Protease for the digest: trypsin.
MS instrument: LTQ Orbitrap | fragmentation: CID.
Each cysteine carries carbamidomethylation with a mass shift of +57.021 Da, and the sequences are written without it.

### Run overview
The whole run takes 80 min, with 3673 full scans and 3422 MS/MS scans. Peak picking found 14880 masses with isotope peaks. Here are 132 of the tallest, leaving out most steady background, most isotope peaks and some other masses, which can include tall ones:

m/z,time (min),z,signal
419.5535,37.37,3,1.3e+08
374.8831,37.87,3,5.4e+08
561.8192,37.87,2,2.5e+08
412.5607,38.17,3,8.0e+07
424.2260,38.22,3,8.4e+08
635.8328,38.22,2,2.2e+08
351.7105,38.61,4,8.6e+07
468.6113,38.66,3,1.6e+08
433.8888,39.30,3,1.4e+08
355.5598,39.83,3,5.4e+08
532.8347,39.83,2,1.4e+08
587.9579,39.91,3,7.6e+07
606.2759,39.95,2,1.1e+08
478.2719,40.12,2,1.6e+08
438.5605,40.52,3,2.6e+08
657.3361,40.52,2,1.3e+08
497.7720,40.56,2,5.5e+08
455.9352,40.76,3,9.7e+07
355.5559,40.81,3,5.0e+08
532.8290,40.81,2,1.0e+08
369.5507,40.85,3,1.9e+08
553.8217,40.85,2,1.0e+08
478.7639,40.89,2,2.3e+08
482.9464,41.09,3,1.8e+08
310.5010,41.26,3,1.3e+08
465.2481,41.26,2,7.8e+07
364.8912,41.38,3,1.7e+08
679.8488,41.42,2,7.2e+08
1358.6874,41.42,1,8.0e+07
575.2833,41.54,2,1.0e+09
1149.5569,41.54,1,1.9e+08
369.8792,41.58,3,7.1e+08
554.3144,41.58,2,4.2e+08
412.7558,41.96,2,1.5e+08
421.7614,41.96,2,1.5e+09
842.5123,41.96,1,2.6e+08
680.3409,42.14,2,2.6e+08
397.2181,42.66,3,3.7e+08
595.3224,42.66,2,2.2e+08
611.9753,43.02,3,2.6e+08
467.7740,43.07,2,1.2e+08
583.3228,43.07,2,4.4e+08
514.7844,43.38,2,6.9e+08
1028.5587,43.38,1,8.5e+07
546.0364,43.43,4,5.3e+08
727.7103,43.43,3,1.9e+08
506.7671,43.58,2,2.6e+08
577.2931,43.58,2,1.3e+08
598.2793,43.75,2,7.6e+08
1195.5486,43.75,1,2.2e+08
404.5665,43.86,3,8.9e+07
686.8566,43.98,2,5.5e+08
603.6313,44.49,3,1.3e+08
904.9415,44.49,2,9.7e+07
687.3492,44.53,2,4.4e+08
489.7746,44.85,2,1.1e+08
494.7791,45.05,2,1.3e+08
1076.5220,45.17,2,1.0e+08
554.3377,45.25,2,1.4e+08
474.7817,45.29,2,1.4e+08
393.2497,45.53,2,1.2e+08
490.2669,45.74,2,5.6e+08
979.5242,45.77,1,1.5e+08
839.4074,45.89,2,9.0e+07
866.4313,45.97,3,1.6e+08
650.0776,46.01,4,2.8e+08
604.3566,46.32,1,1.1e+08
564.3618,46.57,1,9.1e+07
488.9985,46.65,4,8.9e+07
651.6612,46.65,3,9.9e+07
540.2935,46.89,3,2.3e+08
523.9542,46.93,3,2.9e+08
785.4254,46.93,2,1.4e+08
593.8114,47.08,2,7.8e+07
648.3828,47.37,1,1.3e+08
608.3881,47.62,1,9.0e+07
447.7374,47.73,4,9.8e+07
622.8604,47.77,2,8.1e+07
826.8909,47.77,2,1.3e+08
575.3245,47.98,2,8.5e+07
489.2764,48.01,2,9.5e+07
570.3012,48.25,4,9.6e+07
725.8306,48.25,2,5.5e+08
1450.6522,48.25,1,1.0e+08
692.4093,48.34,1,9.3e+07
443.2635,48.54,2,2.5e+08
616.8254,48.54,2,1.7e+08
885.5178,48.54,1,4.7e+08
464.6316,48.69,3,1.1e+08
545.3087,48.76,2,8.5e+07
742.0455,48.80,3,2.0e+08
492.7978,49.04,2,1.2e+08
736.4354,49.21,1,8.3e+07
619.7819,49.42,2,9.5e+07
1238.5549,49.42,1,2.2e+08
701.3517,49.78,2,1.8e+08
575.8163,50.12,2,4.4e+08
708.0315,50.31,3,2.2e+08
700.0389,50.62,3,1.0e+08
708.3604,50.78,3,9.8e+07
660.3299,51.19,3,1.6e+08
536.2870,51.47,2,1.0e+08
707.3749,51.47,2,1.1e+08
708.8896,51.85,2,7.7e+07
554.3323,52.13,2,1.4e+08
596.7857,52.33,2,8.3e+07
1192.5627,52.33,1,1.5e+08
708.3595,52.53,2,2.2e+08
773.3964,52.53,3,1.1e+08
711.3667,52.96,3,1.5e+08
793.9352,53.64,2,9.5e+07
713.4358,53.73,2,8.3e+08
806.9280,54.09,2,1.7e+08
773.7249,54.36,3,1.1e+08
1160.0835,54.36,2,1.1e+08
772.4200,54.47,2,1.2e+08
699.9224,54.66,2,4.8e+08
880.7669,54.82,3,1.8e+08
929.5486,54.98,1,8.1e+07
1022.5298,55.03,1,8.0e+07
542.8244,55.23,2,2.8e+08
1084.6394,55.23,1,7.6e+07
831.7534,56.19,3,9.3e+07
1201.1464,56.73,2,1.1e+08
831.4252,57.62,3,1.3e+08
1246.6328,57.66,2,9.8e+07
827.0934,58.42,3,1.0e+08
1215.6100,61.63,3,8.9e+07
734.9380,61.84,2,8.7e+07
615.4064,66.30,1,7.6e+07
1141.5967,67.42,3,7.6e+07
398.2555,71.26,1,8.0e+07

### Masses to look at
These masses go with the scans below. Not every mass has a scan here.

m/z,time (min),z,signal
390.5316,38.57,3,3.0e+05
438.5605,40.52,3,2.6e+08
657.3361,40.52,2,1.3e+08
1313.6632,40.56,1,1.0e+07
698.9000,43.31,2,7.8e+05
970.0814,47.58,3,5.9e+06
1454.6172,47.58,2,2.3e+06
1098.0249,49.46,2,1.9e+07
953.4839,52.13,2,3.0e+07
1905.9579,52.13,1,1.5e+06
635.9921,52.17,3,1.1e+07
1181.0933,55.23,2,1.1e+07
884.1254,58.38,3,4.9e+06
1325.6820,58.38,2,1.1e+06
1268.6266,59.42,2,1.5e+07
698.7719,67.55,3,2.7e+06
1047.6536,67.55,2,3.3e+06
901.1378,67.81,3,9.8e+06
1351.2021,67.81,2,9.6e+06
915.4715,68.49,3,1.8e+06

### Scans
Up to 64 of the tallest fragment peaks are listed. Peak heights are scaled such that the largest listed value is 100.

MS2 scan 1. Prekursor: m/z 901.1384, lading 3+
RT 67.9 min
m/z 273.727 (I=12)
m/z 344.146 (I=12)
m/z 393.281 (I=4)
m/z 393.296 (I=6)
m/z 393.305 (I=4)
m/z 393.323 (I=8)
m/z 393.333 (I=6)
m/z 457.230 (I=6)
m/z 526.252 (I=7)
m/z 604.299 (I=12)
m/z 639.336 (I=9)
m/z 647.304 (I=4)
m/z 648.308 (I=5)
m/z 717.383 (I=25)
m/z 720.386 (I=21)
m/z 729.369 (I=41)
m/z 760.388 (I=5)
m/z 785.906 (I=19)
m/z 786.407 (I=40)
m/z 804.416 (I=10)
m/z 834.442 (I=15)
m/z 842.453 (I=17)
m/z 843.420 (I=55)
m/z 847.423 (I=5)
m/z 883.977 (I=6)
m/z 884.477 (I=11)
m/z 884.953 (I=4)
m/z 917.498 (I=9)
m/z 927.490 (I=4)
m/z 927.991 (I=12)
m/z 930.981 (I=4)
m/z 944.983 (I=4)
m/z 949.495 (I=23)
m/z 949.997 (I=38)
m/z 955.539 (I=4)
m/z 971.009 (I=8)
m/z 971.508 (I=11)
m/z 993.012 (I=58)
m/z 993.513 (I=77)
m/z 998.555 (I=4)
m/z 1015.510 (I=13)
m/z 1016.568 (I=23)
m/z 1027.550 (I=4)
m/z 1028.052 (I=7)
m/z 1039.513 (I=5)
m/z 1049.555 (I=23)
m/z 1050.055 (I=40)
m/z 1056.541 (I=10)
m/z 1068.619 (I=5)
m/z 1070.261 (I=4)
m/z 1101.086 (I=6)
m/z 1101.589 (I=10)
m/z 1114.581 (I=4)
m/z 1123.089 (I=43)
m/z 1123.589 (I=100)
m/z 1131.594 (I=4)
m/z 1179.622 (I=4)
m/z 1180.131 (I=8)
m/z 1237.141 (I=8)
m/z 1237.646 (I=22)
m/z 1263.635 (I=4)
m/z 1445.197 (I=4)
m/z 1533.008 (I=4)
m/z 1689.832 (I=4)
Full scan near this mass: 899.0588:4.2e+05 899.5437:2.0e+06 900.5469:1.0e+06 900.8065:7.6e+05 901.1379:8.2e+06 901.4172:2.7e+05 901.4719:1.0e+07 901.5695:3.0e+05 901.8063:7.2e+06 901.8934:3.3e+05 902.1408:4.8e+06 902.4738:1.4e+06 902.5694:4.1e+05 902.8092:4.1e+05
Interpreted peaks:
m/z 344.146: b3
m/z 457.230: b4
m/z 604.299: b5
m/z 717.383: b6
m/z 720.386: y13^2+
m/z 729.369: y6
m/z 785.906: y14^2+
m/z 786.407: b7-18
m/z 804.416: b7
m/z 842.453: y7
m/z 843.420: y15^2+
m/z 917.498: b8
m/z 949.495: y17^2+
m/z 949.997: y17^2+ isotope
m/z 955.539: y8
m/z 993.012: y18^2+
m/z 993.513: y18^2+ isotope
m/z 998.555: b9-18
m/z 1016.568: b9
m/z 1049.555: y19^2+
m/z 1050.055: y19^2+ isotope
m/z 1068.619: y9
m/z 1114.581: y20-17^2+
m/z 1123.089: y20^2+
m/z 1123.589: y20^2+ isotope
m/z 1131.594: b10
m/z 1179.622: y21^2+
m/z 1180.131: y21^2+ isotope
m/z 1237.141: y22^2+
m/z 1237.646: y22^2+ isotope
Best hit: DLDIFLSIVDMNEGALLLPHFNSK (99%)

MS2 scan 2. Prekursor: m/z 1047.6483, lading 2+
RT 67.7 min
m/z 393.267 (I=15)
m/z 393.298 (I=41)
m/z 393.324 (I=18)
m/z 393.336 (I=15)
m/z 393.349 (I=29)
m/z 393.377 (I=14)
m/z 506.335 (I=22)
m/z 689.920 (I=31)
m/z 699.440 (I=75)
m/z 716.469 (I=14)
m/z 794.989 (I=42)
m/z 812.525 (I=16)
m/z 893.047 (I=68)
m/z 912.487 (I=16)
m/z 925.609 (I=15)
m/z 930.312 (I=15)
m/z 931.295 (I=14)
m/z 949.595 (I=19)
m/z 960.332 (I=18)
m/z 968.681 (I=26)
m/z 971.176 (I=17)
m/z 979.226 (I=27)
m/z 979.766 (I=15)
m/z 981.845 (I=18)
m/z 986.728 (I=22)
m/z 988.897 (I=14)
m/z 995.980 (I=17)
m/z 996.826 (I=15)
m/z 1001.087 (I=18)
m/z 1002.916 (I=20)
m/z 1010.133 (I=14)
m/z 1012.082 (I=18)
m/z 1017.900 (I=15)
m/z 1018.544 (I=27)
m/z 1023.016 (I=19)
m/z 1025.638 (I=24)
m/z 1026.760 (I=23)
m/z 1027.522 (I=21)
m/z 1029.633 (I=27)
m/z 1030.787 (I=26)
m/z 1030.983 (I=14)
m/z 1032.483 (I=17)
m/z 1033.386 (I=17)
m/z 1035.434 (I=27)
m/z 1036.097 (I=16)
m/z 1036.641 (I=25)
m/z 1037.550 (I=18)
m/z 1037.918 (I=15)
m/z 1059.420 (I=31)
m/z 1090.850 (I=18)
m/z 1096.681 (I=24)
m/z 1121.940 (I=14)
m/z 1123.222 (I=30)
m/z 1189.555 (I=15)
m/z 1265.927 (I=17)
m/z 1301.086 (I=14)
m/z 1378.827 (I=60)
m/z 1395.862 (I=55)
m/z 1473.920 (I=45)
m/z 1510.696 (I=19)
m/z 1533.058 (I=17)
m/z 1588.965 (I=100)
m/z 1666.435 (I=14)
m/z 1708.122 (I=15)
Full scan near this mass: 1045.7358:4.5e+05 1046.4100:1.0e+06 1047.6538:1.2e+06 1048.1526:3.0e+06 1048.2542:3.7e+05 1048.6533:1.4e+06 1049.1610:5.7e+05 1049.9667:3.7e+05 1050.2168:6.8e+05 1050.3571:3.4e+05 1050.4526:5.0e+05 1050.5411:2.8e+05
Interpreted peaks:
m/z 506.335: b5
m/z 689.920: y13^2+
m/z 699.440: y7
m/z 716.469: b7
m/z 794.989: y15^2+
m/z 812.525: y8
m/z 893.047: y17^2+
m/z 925.609: y9
m/z 949.595: y18^2+
m/z 1036.641: y10-17
m/z 1378.827: y13
m/z 1395.862: b13
m/z 1473.920: y14-18
m/z 1588.965: y15
Best hit: VPLPVPLPLDQIIPAIVTAK (90%)

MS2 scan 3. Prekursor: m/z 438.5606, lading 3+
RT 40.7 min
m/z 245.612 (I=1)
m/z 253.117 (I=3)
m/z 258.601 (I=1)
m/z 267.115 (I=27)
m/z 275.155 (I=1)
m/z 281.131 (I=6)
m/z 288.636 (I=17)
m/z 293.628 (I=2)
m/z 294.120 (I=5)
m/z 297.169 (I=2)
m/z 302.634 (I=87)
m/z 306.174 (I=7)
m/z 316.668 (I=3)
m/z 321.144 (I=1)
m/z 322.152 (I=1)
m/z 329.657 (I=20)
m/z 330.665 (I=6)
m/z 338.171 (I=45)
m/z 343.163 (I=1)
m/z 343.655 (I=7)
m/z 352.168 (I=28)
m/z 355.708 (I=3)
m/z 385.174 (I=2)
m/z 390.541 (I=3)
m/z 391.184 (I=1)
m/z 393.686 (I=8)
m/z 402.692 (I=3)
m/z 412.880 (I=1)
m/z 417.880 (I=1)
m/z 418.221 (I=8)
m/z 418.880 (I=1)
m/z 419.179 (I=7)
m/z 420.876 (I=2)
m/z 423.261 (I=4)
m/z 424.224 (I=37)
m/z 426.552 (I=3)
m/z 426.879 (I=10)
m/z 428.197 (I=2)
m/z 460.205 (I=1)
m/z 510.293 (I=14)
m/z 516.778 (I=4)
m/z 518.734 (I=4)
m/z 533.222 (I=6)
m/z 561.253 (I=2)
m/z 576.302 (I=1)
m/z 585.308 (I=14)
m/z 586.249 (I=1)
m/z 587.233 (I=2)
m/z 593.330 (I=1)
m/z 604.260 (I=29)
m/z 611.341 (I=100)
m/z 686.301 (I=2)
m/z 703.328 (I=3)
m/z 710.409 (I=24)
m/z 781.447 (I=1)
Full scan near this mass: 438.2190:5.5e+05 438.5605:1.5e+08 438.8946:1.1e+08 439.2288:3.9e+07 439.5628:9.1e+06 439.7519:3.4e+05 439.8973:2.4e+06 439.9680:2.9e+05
Interpreted peaks:
m/z 258.601: b4-17^2+
m/z 267.115: b4^2+
m/z 293.628: b5-18^2+
m/z 294.120: b5-17^2+
m/z 297.169: y5-18^2+
m/z 302.634: b5^2+
m/z 306.174: y5^2+
m/z 343.163: b6-18^2+
m/z 343.655: b6-17^2+
m/z 352.168: b6^2+
m/z 355.708: y6^2+
m/z 390.541: y10^3+
m/z 391.184: a3
m/z 393.686: b7-18^2+
m/z 402.692: b7^2+
m/z 419.179: b3
m/z 423.261: y3
m/z 460.205: internal-HHNA
m/z 510.293: y4
m/z 516.778: y9^2+
m/z 518.734: b9-18^2+
m/z 533.222: b4
m/z 576.302: y10-18^2+
m/z 585.308: y10^2+
m/z 586.249: b5-18
m/z 587.233: b5-17
m/z 593.330: y5-18
m/z 604.260: b5
m/z 611.341: y5
m/z 686.301: b6-17
m/z 703.328: b6
m/z 710.409: y6
m/z 781.447: y7
Best hit: [Carbamyl]-THHNAVTSYLK (85%); alternatively anything else (15%)

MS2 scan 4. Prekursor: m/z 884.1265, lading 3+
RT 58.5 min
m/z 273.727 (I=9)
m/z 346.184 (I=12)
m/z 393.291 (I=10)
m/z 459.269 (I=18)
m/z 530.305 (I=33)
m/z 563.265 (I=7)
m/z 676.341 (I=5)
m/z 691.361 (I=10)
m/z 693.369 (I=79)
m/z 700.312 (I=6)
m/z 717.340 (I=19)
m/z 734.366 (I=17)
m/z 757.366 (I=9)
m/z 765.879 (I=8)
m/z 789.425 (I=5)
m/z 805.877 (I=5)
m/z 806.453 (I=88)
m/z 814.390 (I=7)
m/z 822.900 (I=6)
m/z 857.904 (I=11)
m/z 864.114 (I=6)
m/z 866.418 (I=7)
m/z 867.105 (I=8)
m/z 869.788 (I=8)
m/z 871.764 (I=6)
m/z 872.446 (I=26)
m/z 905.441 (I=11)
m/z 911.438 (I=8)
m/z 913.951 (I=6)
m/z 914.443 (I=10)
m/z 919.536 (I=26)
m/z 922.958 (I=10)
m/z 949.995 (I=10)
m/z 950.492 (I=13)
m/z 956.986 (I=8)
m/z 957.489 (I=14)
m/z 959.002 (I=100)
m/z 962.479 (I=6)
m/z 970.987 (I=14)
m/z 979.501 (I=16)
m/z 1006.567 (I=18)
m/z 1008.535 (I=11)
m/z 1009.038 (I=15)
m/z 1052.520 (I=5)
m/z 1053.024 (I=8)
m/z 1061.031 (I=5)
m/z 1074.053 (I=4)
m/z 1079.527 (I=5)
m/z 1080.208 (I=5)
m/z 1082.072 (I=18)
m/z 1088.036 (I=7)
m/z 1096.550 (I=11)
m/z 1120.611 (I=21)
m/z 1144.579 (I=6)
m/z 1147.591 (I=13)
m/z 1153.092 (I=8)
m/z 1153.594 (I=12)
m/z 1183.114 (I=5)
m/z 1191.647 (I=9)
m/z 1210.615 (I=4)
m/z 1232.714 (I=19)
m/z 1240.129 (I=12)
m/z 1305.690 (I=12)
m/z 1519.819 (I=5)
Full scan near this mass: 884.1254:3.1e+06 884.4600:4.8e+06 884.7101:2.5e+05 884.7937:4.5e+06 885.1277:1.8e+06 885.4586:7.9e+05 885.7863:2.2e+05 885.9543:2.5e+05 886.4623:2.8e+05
Interpreted peaks:
m/z 346.184: y3
m/z 459.269: y4
m/z 530.305: y5
m/z 676.341: y6-17
m/z 693.369: y6
m/z 717.340: b6-17
m/z 734.366: b6
m/z 757.366: b13-17^2+
m/z 765.879: b13^2+
m/z 789.425: y7-17
m/z 806.453: y7
m/z 814.390: b7-17
m/z 822.900: b14^2+
m/z 857.904: b15-17^2+
m/z 866.418: b15^2+
m/z 913.951: b16-18^2+
m/z 914.443: b16-17^2+
m/z 919.536: y8
m/z 922.958: b16^2+
m/z 949.995: y17-18^2+
m/z 950.492: y17-17^2+
m/z 959.002: y17^2+
m/z 970.987: b17-17^2+
m/z 979.501: b17^2+
m/z 1006.567: y9
m/z 1008.535: y18^2+
m/z 1009.038: y18^2+ isotope
m/z 1052.520: b18-17^2+
m/z 1053.024: b18-17^2+ isotope
m/z 1061.031: b18^2+
m/z 1082.072: y19^2+
m/z 1088.036: b19-17^2+
m/z 1096.550: b19^2+
m/z 1120.611: y10
m/z 1144.579: b20-17^2+
m/z 1147.591: y20^2+
m/z 1153.092: b20^2+
m/z 1153.594: b20^2+ isotope
m/z 1183.114: y21^2+
m/z 1191.647: y11
m/z 1240.129: y22^2+
m/z 1305.690: y12
m/z 1519.819: y14
Best hit: [Carbamyl]-KNAMFVPHYTLNANSIIYALNGR (90%)

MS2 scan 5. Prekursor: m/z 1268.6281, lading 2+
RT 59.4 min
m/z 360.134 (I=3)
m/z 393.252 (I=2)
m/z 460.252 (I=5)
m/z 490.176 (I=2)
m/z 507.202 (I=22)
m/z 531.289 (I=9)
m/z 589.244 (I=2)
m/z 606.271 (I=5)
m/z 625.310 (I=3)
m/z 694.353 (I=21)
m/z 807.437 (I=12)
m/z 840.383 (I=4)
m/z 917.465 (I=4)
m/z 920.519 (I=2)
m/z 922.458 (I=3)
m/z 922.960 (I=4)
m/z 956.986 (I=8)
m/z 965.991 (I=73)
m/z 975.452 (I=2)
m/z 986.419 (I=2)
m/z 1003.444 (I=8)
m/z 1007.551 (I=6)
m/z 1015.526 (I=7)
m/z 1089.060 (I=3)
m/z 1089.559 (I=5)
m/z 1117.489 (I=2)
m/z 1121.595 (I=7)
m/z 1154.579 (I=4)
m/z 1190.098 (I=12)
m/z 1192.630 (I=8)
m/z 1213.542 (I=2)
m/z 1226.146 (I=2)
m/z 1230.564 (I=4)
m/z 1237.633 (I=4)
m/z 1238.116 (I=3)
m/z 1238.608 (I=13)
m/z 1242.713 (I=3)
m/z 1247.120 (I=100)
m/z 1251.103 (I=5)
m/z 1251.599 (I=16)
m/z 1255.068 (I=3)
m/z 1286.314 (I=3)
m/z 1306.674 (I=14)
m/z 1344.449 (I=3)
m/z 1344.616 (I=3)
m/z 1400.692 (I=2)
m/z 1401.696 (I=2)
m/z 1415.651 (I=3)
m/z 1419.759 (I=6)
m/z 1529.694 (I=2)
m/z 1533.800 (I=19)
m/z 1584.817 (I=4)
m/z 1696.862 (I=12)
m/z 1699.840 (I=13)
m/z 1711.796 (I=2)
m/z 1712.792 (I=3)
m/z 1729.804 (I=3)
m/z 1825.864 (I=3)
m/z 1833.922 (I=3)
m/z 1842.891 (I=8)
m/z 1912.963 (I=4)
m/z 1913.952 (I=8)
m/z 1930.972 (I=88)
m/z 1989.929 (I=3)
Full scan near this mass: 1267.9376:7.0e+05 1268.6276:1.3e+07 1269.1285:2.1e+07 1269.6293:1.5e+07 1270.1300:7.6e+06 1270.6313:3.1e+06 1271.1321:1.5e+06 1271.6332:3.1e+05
Interpreted peaks:
m/z 531.289: y4
m/z 694.353: y5
m/z 807.437: y6
m/z 1015.526: y18-18^2+
m/z 1121.595: y9
m/z 1711.796: b17-18
m/z 1712.792: b17-17
m/z 1729.804: b17
m/z 1825.864: b18-17
m/z 1842.891: b18
Best hit: [Carbamyl]-DSDAGDAGKALEELRASLYNEIR (40%); alternatively anything else (60%)

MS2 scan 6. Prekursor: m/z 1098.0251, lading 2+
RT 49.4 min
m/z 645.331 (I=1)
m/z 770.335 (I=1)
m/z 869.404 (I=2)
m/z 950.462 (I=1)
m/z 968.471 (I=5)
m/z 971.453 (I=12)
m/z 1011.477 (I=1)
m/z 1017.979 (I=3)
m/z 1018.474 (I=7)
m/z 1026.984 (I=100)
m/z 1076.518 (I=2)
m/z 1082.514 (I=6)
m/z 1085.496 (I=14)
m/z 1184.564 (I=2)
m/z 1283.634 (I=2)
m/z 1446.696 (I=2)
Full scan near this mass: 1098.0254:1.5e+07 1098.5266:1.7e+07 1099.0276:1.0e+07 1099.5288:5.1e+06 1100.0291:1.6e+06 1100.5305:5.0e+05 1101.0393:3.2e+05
Interpreted peaks:
m/z 645.331: y5
m/z 971.453: y8
m/z 1011.477: b9
m/z 1017.979: y18-18^2+
m/z 1018.474: y18-17^2+
m/z 1026.984: y18^2+
m/z 1085.496: y9
m/z 1184.564: y10
m/z 1283.634: y11
m/z 1446.696: y12
Best hit: [Carbamyl]-VPSGTTYYVVNPDNNENLR (40%); alternatively anything else (60%)

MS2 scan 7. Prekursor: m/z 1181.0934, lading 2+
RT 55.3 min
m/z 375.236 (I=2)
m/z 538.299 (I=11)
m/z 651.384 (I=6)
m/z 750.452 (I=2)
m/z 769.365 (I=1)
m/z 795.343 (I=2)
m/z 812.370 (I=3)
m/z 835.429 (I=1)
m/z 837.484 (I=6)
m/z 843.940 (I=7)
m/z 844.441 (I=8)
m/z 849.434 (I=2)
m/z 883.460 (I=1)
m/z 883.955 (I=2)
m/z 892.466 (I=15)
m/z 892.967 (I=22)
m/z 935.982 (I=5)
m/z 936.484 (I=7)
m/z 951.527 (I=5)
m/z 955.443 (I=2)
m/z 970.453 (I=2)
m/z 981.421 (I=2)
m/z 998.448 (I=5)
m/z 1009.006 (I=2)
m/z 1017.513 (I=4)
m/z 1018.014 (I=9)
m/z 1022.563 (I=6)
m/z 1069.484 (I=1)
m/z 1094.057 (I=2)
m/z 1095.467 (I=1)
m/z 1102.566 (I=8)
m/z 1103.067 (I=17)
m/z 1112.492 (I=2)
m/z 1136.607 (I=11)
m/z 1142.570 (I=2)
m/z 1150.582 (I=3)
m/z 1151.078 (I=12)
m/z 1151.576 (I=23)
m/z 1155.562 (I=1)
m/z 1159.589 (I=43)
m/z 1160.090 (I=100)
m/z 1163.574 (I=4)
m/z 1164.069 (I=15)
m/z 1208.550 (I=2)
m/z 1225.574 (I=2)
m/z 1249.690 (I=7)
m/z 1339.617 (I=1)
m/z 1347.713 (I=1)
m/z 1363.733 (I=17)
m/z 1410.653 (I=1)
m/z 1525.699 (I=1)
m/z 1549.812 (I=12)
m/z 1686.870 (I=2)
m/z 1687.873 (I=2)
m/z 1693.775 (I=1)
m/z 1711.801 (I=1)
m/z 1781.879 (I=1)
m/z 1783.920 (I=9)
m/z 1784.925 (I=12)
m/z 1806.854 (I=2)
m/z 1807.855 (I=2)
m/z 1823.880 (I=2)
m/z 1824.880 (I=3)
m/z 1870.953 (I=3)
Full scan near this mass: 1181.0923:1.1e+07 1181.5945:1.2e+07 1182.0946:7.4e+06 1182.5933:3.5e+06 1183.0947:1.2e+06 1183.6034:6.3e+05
Interpreted peaks:
m/z 375.236: y3
m/z 538.299: y4
m/z 651.384: y5
m/z 750.452: y6
m/z 795.343: b7-17
m/z 812.370: b7
m/z 835.429: y14-17^2+
m/z 837.484: y7
m/z 843.940: y14^2+
m/z 844.441: y14^2+ isotope
m/z 883.460: y15-18^2+
m/z 883.955: y15-17^2+
m/z 892.466: y15^2+
m/z 892.967: y15^2+ isotope
m/z 935.982: y16^2+
m/z 936.484: y16^2+ isotope
m/z 951.527: y8
m/z 970.453: a8
m/z 981.421: b8-17
m/z 998.448: b8
m/z 1009.006: y17-17^2+
m/z 1017.513: y17^2+
m/z 1018.014: y17^2+ isotope
m/z 1022.563: y9
m/z 1094.057: y19-17^2+
m/z 1095.467: b9-17
m/z 1102.566: y19^2+
m/z 1103.067: y19^2+ isotope
m/z 1112.492: b9
m/z 1136.607: y10
m/z 1208.550: b10-17
m/z 1225.574: b10
m/z 1249.690: y11
m/z 1339.617: b11
m/z 1363.733: y12
m/z 1410.653: b12
m/z 1549.812: y13
m/z 1686.870: y14
m/z 1687.873: y14 isotope
m/z 1693.775: b15-17
m/z 1783.920: y15
m/z 1784.925: y15 isotope
m/z 1806.854: b16-17
m/z 1807.855: b16-17 isotope
m/z 1823.880: b16
m/z 1824.880: b16 isotope
m/z 1870.953: y16
Best hit: [Carbamyl]-NGIYSPHWNLNANSVIYVTR (65%); alternatively anything else (35%)

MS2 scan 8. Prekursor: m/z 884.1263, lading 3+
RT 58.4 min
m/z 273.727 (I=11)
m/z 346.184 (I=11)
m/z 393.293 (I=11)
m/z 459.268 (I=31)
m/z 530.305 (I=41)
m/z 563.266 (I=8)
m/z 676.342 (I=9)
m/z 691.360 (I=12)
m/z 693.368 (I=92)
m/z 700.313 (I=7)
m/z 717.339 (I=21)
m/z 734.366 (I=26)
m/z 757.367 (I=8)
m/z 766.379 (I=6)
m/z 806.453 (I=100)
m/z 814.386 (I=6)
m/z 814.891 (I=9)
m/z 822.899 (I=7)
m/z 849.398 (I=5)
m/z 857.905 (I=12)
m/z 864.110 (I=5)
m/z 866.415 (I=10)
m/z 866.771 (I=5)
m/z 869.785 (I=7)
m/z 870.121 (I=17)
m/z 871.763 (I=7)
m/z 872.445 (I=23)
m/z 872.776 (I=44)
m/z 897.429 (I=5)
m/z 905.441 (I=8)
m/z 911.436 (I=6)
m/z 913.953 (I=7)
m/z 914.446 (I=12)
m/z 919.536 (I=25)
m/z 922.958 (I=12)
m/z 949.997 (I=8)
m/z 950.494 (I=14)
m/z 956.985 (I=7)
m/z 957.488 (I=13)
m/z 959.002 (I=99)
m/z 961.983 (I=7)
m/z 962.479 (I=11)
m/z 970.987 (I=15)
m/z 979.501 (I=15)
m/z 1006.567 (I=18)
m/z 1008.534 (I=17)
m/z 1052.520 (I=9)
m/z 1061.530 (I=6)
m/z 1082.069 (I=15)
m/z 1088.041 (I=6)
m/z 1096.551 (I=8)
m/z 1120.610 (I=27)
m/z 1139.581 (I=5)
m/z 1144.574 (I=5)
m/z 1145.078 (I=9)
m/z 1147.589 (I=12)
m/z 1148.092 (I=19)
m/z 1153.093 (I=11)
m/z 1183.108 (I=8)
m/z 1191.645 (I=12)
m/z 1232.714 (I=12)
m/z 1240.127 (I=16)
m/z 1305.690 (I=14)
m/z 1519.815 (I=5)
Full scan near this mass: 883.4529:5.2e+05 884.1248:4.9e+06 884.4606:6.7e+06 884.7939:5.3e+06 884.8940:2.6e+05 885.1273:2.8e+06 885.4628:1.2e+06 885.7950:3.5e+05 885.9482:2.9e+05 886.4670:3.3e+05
Same precursor as scan 4 and at about the same time. Shared peaks include that scan's y12, y14, y17^2+, y18^2+, y19^2+, y20^2+, y21^2+ and y22^2+.
Interpreted peaks:
m/z 346.184: y3
m/z 459.268: y4
m/z 530.305: y5
m/z 676.342: y6-17
m/z 693.368: y6
m/z 717.339: b6-17
m/z 734.366: b6
m/z 757.367: b13-17^2+
m/z 806.453: y7
m/z 814.386: b7-17
m/z 822.899: b14^2+
m/z 857.905: b15-17^2+
m/z 866.415: b15^2+
m/z 913.953: b16-18^2+
m/z 914.446: b16-17^2+
m/z 919.536: y8
m/z 922.958: b16^2+
m/z 949.997: y17-18^2+
m/z 950.494: y17-17^2+
m/z 959.002: y17^2+
m/z 970.987: b17-17^2+
m/z 979.501: b17^2+
m/z 1006.567: y9
m/z 1008.534: y18^2+
m/z 1052.520: b18-17^2+
m/z 1082.069: y19^2+
m/z 1088.041: b19-17^2+
m/z 1096.551: b19^2+
m/z 1120.610: y10
m/z 1144.574: b20-17^2+
m/z 1145.078: b20-17^2+ isotope
m/z 1147.589: y20^2+
m/z 1148.092: y20^2+ isotope
m/z 1153.093: b20^2+
m/z 1183.108: y21^2+
m/z 1191.645: y11
m/z 1240.127: y22^2+
m/z 1305.690: y12
m/z 1519.815: y14
Best hit: [Carbamyl]-KNAMFVPHYTLNANSIIYALNGR (85%); alternatively anything else (15%)

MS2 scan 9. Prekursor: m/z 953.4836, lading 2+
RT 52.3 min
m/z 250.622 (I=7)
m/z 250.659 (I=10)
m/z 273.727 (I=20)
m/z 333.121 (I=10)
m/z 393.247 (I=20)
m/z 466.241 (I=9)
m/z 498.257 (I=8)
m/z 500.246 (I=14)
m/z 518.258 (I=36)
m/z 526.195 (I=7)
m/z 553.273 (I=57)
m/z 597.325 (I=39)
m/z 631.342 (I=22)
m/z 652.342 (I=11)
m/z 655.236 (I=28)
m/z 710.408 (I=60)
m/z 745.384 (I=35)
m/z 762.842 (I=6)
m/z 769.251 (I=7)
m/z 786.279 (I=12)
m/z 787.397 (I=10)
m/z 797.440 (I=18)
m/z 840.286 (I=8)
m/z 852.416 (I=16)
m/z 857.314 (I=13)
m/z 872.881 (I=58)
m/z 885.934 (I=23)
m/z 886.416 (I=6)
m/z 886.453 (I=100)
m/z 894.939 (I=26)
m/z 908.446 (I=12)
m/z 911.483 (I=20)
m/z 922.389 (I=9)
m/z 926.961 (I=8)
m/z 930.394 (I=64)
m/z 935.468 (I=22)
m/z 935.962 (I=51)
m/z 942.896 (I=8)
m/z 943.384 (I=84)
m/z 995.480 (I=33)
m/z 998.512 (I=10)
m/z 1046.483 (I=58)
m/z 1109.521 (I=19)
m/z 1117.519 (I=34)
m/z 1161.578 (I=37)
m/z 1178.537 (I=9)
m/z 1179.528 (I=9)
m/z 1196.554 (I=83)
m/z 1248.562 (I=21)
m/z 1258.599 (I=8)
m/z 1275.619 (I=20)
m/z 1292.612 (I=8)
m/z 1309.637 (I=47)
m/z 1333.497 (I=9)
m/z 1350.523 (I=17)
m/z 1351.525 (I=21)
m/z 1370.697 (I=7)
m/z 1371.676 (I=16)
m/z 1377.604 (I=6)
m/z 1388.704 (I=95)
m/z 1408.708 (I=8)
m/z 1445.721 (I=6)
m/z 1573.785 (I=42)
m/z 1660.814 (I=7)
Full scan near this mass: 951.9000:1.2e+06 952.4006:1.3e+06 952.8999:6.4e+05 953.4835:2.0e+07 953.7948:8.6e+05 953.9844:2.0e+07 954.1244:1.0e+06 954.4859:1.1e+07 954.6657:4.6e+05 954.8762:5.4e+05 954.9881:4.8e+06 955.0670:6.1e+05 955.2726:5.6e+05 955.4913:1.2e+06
Interpreted peaks:
m/z 498.257: b5
m/z 500.246: y5-18
m/z 518.258: y5
m/z 597.325: b6
m/z 631.342: y6
m/z 710.408: b7
m/z 745.384: y7
m/z 797.440: b8
m/z 908.446: y8
m/z 911.483: b9
m/z 995.480: y9
m/z 998.512: b10
m/z 1109.521: y10
m/z 1161.578: b11
m/z 1178.537: y11-18
m/z 1179.528: y11-17
m/z 1196.554: y11
m/z 1258.599: b12-17
m/z 1275.619: b12
m/z 1292.612: y12-17
m/z 1309.637: y12
m/z 1370.697: b13-18
m/z 1371.676: b13-17
m/z 1388.704: b13
m/z 1408.708: y13
m/z 1445.721: b14
m/z 1573.785: b15
m/z 1660.814: b16
Best hit: AIPSEVLSNSYNLGQSQV (99%)

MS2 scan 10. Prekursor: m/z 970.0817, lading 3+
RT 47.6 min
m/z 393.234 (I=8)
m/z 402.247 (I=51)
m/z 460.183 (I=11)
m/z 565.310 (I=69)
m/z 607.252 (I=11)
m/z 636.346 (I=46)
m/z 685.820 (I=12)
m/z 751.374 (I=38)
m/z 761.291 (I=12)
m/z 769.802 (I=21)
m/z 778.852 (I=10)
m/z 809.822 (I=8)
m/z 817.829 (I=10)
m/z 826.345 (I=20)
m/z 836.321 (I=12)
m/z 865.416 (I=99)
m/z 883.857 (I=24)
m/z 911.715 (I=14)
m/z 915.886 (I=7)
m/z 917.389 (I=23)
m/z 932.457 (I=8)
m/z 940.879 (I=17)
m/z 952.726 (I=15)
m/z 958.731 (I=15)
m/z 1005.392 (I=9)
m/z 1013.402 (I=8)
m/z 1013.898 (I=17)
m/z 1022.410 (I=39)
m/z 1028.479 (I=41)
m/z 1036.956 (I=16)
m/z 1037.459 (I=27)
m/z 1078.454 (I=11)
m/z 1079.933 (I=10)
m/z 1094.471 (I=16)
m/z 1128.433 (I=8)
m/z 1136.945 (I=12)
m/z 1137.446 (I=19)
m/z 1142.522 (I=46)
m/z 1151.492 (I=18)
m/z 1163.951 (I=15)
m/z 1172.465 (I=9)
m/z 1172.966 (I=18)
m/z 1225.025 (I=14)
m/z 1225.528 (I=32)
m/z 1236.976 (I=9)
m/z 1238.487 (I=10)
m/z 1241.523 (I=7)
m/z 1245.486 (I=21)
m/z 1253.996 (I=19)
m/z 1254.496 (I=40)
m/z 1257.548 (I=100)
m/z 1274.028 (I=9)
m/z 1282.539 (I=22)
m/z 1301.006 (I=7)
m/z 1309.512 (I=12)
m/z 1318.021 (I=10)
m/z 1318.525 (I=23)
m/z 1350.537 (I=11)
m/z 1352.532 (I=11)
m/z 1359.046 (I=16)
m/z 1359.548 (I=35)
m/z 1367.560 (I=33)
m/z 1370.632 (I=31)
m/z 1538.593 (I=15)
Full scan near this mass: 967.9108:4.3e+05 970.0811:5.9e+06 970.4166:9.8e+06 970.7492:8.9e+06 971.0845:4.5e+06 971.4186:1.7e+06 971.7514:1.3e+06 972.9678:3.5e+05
Interpreted peaks:
m/z 402.247: y3
m/z 460.183: b4
m/z 565.310: y4
m/z 607.252: b5
m/z 636.346: y5
m/z 685.820: y11^2+
m/z 751.374: y6
m/z 761.291: b13-17^2+
m/z 769.802: b13^2+
m/z 778.852: y13^2+
m/z 817.829: b14-17^2+
m/z 826.345: b14^2+
m/z 836.321: b7
m/z 865.416: y7
m/z 883.857: b15^2+
m/z 915.886: y15^2+
m/z 917.389: y22^3+
m/z 940.879: b16^2+
m/z 1013.402: b17-18^2+
m/z 1013.898: b17-17^2+
m/z 1022.410: b17^2+
m/z 1028.479: y8
m/z 1036.956: y17^2+
m/z 1037.459: y17^2+ isotope
m/z 1078.454: b9
m/z 1094.471: y18^2+
m/z 1128.433: b19-17^2+
m/z 1136.945: b19^2+
m/z 1137.446: b19^2+ isotope
m/z 1142.522: y9
m/z 1151.492: y19^2+
m/z 1163.951: b20-17^2+
m/z 1172.465: b20^2+
m/z 1172.966: b20^2+ isotope
m/z 1225.025: y20^2+
m/z 1225.528: y20^2+ isotope
m/z 1238.487: b10
m/z 1245.486: b21-17^2+
m/z 1253.996: b21^2+
m/z 1254.496: b21^2+ isotope
m/z 1257.548: y10
m/z 1274.028: y21-17^2+
m/z 1282.539: y21^2+
m/z 1309.512: b22-17^2+
m/z 1318.021: b22^2+
m/z 1318.525: b22^2+ isotope
m/z 1352.532: b11
m/z 1359.046: b23-17^2+
m/z 1359.548: b23-17^2+ isotope
m/z 1367.560: b23^2+
m/z 1370.632: y11
m/z 1538.593: b13
Best hit: SAWDFNDNKCNGEIDNYNDAYQVR (99%)

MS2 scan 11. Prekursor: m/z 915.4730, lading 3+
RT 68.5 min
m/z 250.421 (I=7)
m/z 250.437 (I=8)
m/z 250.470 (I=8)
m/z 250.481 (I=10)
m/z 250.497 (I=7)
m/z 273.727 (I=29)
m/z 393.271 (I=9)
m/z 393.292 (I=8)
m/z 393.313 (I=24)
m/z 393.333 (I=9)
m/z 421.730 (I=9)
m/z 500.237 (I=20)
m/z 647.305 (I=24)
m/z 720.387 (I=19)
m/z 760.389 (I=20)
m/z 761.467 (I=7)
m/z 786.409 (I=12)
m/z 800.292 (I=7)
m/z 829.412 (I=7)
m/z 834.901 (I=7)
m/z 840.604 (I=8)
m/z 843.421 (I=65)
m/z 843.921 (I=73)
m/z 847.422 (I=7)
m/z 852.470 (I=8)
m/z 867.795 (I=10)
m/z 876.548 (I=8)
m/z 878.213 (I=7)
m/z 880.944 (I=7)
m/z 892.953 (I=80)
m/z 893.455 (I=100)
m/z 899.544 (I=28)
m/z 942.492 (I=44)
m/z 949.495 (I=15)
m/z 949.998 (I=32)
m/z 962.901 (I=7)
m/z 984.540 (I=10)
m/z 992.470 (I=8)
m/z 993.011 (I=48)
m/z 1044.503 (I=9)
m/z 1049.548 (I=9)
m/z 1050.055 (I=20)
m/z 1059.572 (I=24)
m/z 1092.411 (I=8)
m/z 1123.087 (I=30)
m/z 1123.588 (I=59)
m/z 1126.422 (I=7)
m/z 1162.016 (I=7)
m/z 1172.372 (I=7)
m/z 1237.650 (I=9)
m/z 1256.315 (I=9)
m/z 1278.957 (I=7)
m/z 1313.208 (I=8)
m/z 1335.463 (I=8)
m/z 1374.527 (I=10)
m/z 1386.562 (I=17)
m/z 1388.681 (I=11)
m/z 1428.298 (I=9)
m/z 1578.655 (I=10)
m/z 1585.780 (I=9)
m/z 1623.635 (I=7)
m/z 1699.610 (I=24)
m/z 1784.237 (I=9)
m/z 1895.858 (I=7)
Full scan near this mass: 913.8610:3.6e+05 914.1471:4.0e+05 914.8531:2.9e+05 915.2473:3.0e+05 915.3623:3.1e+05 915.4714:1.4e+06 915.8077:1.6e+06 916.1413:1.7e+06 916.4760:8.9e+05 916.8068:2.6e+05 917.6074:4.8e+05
Interpreted peaks: none made
Best hit: unassigned

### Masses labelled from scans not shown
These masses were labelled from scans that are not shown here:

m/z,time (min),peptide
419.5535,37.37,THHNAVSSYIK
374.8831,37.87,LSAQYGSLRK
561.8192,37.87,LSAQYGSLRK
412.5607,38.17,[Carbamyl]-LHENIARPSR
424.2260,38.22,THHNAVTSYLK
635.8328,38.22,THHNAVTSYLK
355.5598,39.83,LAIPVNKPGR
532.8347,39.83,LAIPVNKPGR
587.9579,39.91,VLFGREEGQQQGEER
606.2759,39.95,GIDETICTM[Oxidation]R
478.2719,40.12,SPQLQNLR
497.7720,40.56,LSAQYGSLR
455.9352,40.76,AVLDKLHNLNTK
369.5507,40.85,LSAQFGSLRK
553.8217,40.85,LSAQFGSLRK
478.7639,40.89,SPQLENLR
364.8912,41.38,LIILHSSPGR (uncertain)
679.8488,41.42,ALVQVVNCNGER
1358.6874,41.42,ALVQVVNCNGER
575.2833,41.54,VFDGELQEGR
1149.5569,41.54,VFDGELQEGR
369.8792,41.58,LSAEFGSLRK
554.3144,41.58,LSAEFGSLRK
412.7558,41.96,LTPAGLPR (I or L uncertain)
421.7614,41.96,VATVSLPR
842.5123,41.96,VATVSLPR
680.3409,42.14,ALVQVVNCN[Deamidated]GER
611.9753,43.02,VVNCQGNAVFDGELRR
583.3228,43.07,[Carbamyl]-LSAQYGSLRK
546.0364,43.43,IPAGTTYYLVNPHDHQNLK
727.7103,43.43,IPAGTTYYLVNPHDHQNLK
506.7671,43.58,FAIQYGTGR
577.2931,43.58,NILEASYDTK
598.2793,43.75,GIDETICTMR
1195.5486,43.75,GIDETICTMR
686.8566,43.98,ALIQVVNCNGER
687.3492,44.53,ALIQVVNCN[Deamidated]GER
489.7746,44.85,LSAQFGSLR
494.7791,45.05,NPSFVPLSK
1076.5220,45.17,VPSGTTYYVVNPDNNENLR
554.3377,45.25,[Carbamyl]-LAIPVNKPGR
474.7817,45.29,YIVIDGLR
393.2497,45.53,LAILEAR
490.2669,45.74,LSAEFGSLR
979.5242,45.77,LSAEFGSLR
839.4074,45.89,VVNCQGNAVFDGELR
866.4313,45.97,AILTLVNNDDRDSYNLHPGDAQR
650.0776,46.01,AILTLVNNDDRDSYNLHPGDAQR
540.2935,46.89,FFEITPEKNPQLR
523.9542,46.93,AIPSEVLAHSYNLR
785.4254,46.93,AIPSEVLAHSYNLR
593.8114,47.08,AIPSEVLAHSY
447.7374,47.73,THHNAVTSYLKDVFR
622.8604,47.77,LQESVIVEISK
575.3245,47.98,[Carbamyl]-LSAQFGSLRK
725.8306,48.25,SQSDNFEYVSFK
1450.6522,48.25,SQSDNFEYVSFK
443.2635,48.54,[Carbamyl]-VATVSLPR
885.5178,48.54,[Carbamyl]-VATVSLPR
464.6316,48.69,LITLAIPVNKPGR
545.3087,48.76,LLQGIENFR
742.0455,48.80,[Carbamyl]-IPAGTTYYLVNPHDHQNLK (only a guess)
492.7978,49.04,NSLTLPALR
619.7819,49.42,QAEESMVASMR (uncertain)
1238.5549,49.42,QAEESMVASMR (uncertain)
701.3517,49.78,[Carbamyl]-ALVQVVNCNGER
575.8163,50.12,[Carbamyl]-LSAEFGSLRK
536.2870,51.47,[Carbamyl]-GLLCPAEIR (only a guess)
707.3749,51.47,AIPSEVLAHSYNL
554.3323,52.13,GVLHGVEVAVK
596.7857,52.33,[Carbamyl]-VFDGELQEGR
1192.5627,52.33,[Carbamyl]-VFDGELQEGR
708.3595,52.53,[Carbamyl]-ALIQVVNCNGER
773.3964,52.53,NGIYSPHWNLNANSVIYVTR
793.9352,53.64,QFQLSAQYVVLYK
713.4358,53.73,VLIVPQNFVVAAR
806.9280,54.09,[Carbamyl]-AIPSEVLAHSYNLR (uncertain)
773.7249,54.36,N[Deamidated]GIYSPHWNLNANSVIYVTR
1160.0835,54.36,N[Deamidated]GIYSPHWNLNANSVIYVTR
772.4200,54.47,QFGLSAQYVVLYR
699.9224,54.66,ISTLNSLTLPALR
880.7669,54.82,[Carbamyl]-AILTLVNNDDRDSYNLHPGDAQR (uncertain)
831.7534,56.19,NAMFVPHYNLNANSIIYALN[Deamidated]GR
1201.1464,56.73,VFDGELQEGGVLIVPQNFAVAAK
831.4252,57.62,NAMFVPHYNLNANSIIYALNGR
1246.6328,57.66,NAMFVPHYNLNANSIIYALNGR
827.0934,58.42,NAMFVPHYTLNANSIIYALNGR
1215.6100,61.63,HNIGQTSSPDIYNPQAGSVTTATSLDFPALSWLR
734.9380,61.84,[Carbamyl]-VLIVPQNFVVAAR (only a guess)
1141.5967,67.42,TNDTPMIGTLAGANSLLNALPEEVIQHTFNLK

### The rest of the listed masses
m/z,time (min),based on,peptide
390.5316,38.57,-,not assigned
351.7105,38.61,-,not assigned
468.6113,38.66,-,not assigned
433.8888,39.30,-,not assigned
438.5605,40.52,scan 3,[Carbamyl]-THHNAVTSYLK
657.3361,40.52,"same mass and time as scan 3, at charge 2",[Carbamyl]-THHNAVTSYLK
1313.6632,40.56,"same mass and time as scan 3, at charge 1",[Carbamyl]-THHNAVTSYLK
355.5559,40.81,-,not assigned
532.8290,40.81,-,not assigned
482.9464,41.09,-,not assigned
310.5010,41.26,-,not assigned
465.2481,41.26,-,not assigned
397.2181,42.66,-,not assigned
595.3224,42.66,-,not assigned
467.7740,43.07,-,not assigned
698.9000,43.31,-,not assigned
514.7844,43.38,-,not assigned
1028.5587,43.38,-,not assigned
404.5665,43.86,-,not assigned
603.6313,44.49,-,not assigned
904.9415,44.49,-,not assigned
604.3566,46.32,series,"likely an ethoxylated polymer, one of a series with steps of C2H4O"
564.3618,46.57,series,"likely an ethoxylated polymer, one of a series with steps of C2H4O"
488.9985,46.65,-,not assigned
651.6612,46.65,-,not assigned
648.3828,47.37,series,"likely an ethoxylated polymer, one of a series with steps of C2H4O"
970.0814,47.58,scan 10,SAWDFNDNKCNGEIDNYNDAYQVR
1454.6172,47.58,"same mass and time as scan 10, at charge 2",SAWDFNDNKCNGEIDNYNDAYQVR
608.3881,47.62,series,"likely an ethoxylated polymer, one of a series with steps of C2H4O"
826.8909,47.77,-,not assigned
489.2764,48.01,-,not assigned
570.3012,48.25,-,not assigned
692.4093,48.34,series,"likely an ethoxylated polymer, one of a series with steps of C2H4O"
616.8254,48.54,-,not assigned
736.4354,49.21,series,"likely an ethoxylated polymer, one of a series with steps of C2H4O"
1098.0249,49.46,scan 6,[Carbamyl]-VPSGTTYYVVNPDNNENLR (only a guess)
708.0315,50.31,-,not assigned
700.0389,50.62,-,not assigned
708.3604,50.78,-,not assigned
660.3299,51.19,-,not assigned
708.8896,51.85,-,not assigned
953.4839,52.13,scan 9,AIPSEVLSNSYNLGQSQV
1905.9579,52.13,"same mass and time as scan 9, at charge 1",AIPSEVLSNSYNLGQSQV
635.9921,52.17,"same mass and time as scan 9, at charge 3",AIPSEVLSNSYNLGQSQV
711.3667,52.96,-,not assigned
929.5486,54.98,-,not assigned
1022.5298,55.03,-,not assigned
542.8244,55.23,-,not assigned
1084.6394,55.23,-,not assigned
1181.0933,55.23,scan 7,[Carbamyl]-NGIYSPHWNLNANSVIYVTR (uncertain)
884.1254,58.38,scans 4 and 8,[Carbamyl]-KNAMFVPHYTLNANSIIYALNGR
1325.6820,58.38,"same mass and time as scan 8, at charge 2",[Carbamyl]-KNAMFVPHYTLNANSIIYALNGR
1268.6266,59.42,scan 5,[Carbamyl]-DSDAGDAGKALEELRASLYNEIR (only a guess)
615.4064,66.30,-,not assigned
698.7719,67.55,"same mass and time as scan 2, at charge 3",VPLPVPLPLDQIIPAIVTAK
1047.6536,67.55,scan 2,VPLPVPLPLDQIIPAIVTAK
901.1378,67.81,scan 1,DLDIFLSIVDMNEGALLLPHFNSK
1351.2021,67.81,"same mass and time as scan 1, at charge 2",DLDIFLSIVDMNEGALLLPHFNSK
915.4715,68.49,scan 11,not assigned
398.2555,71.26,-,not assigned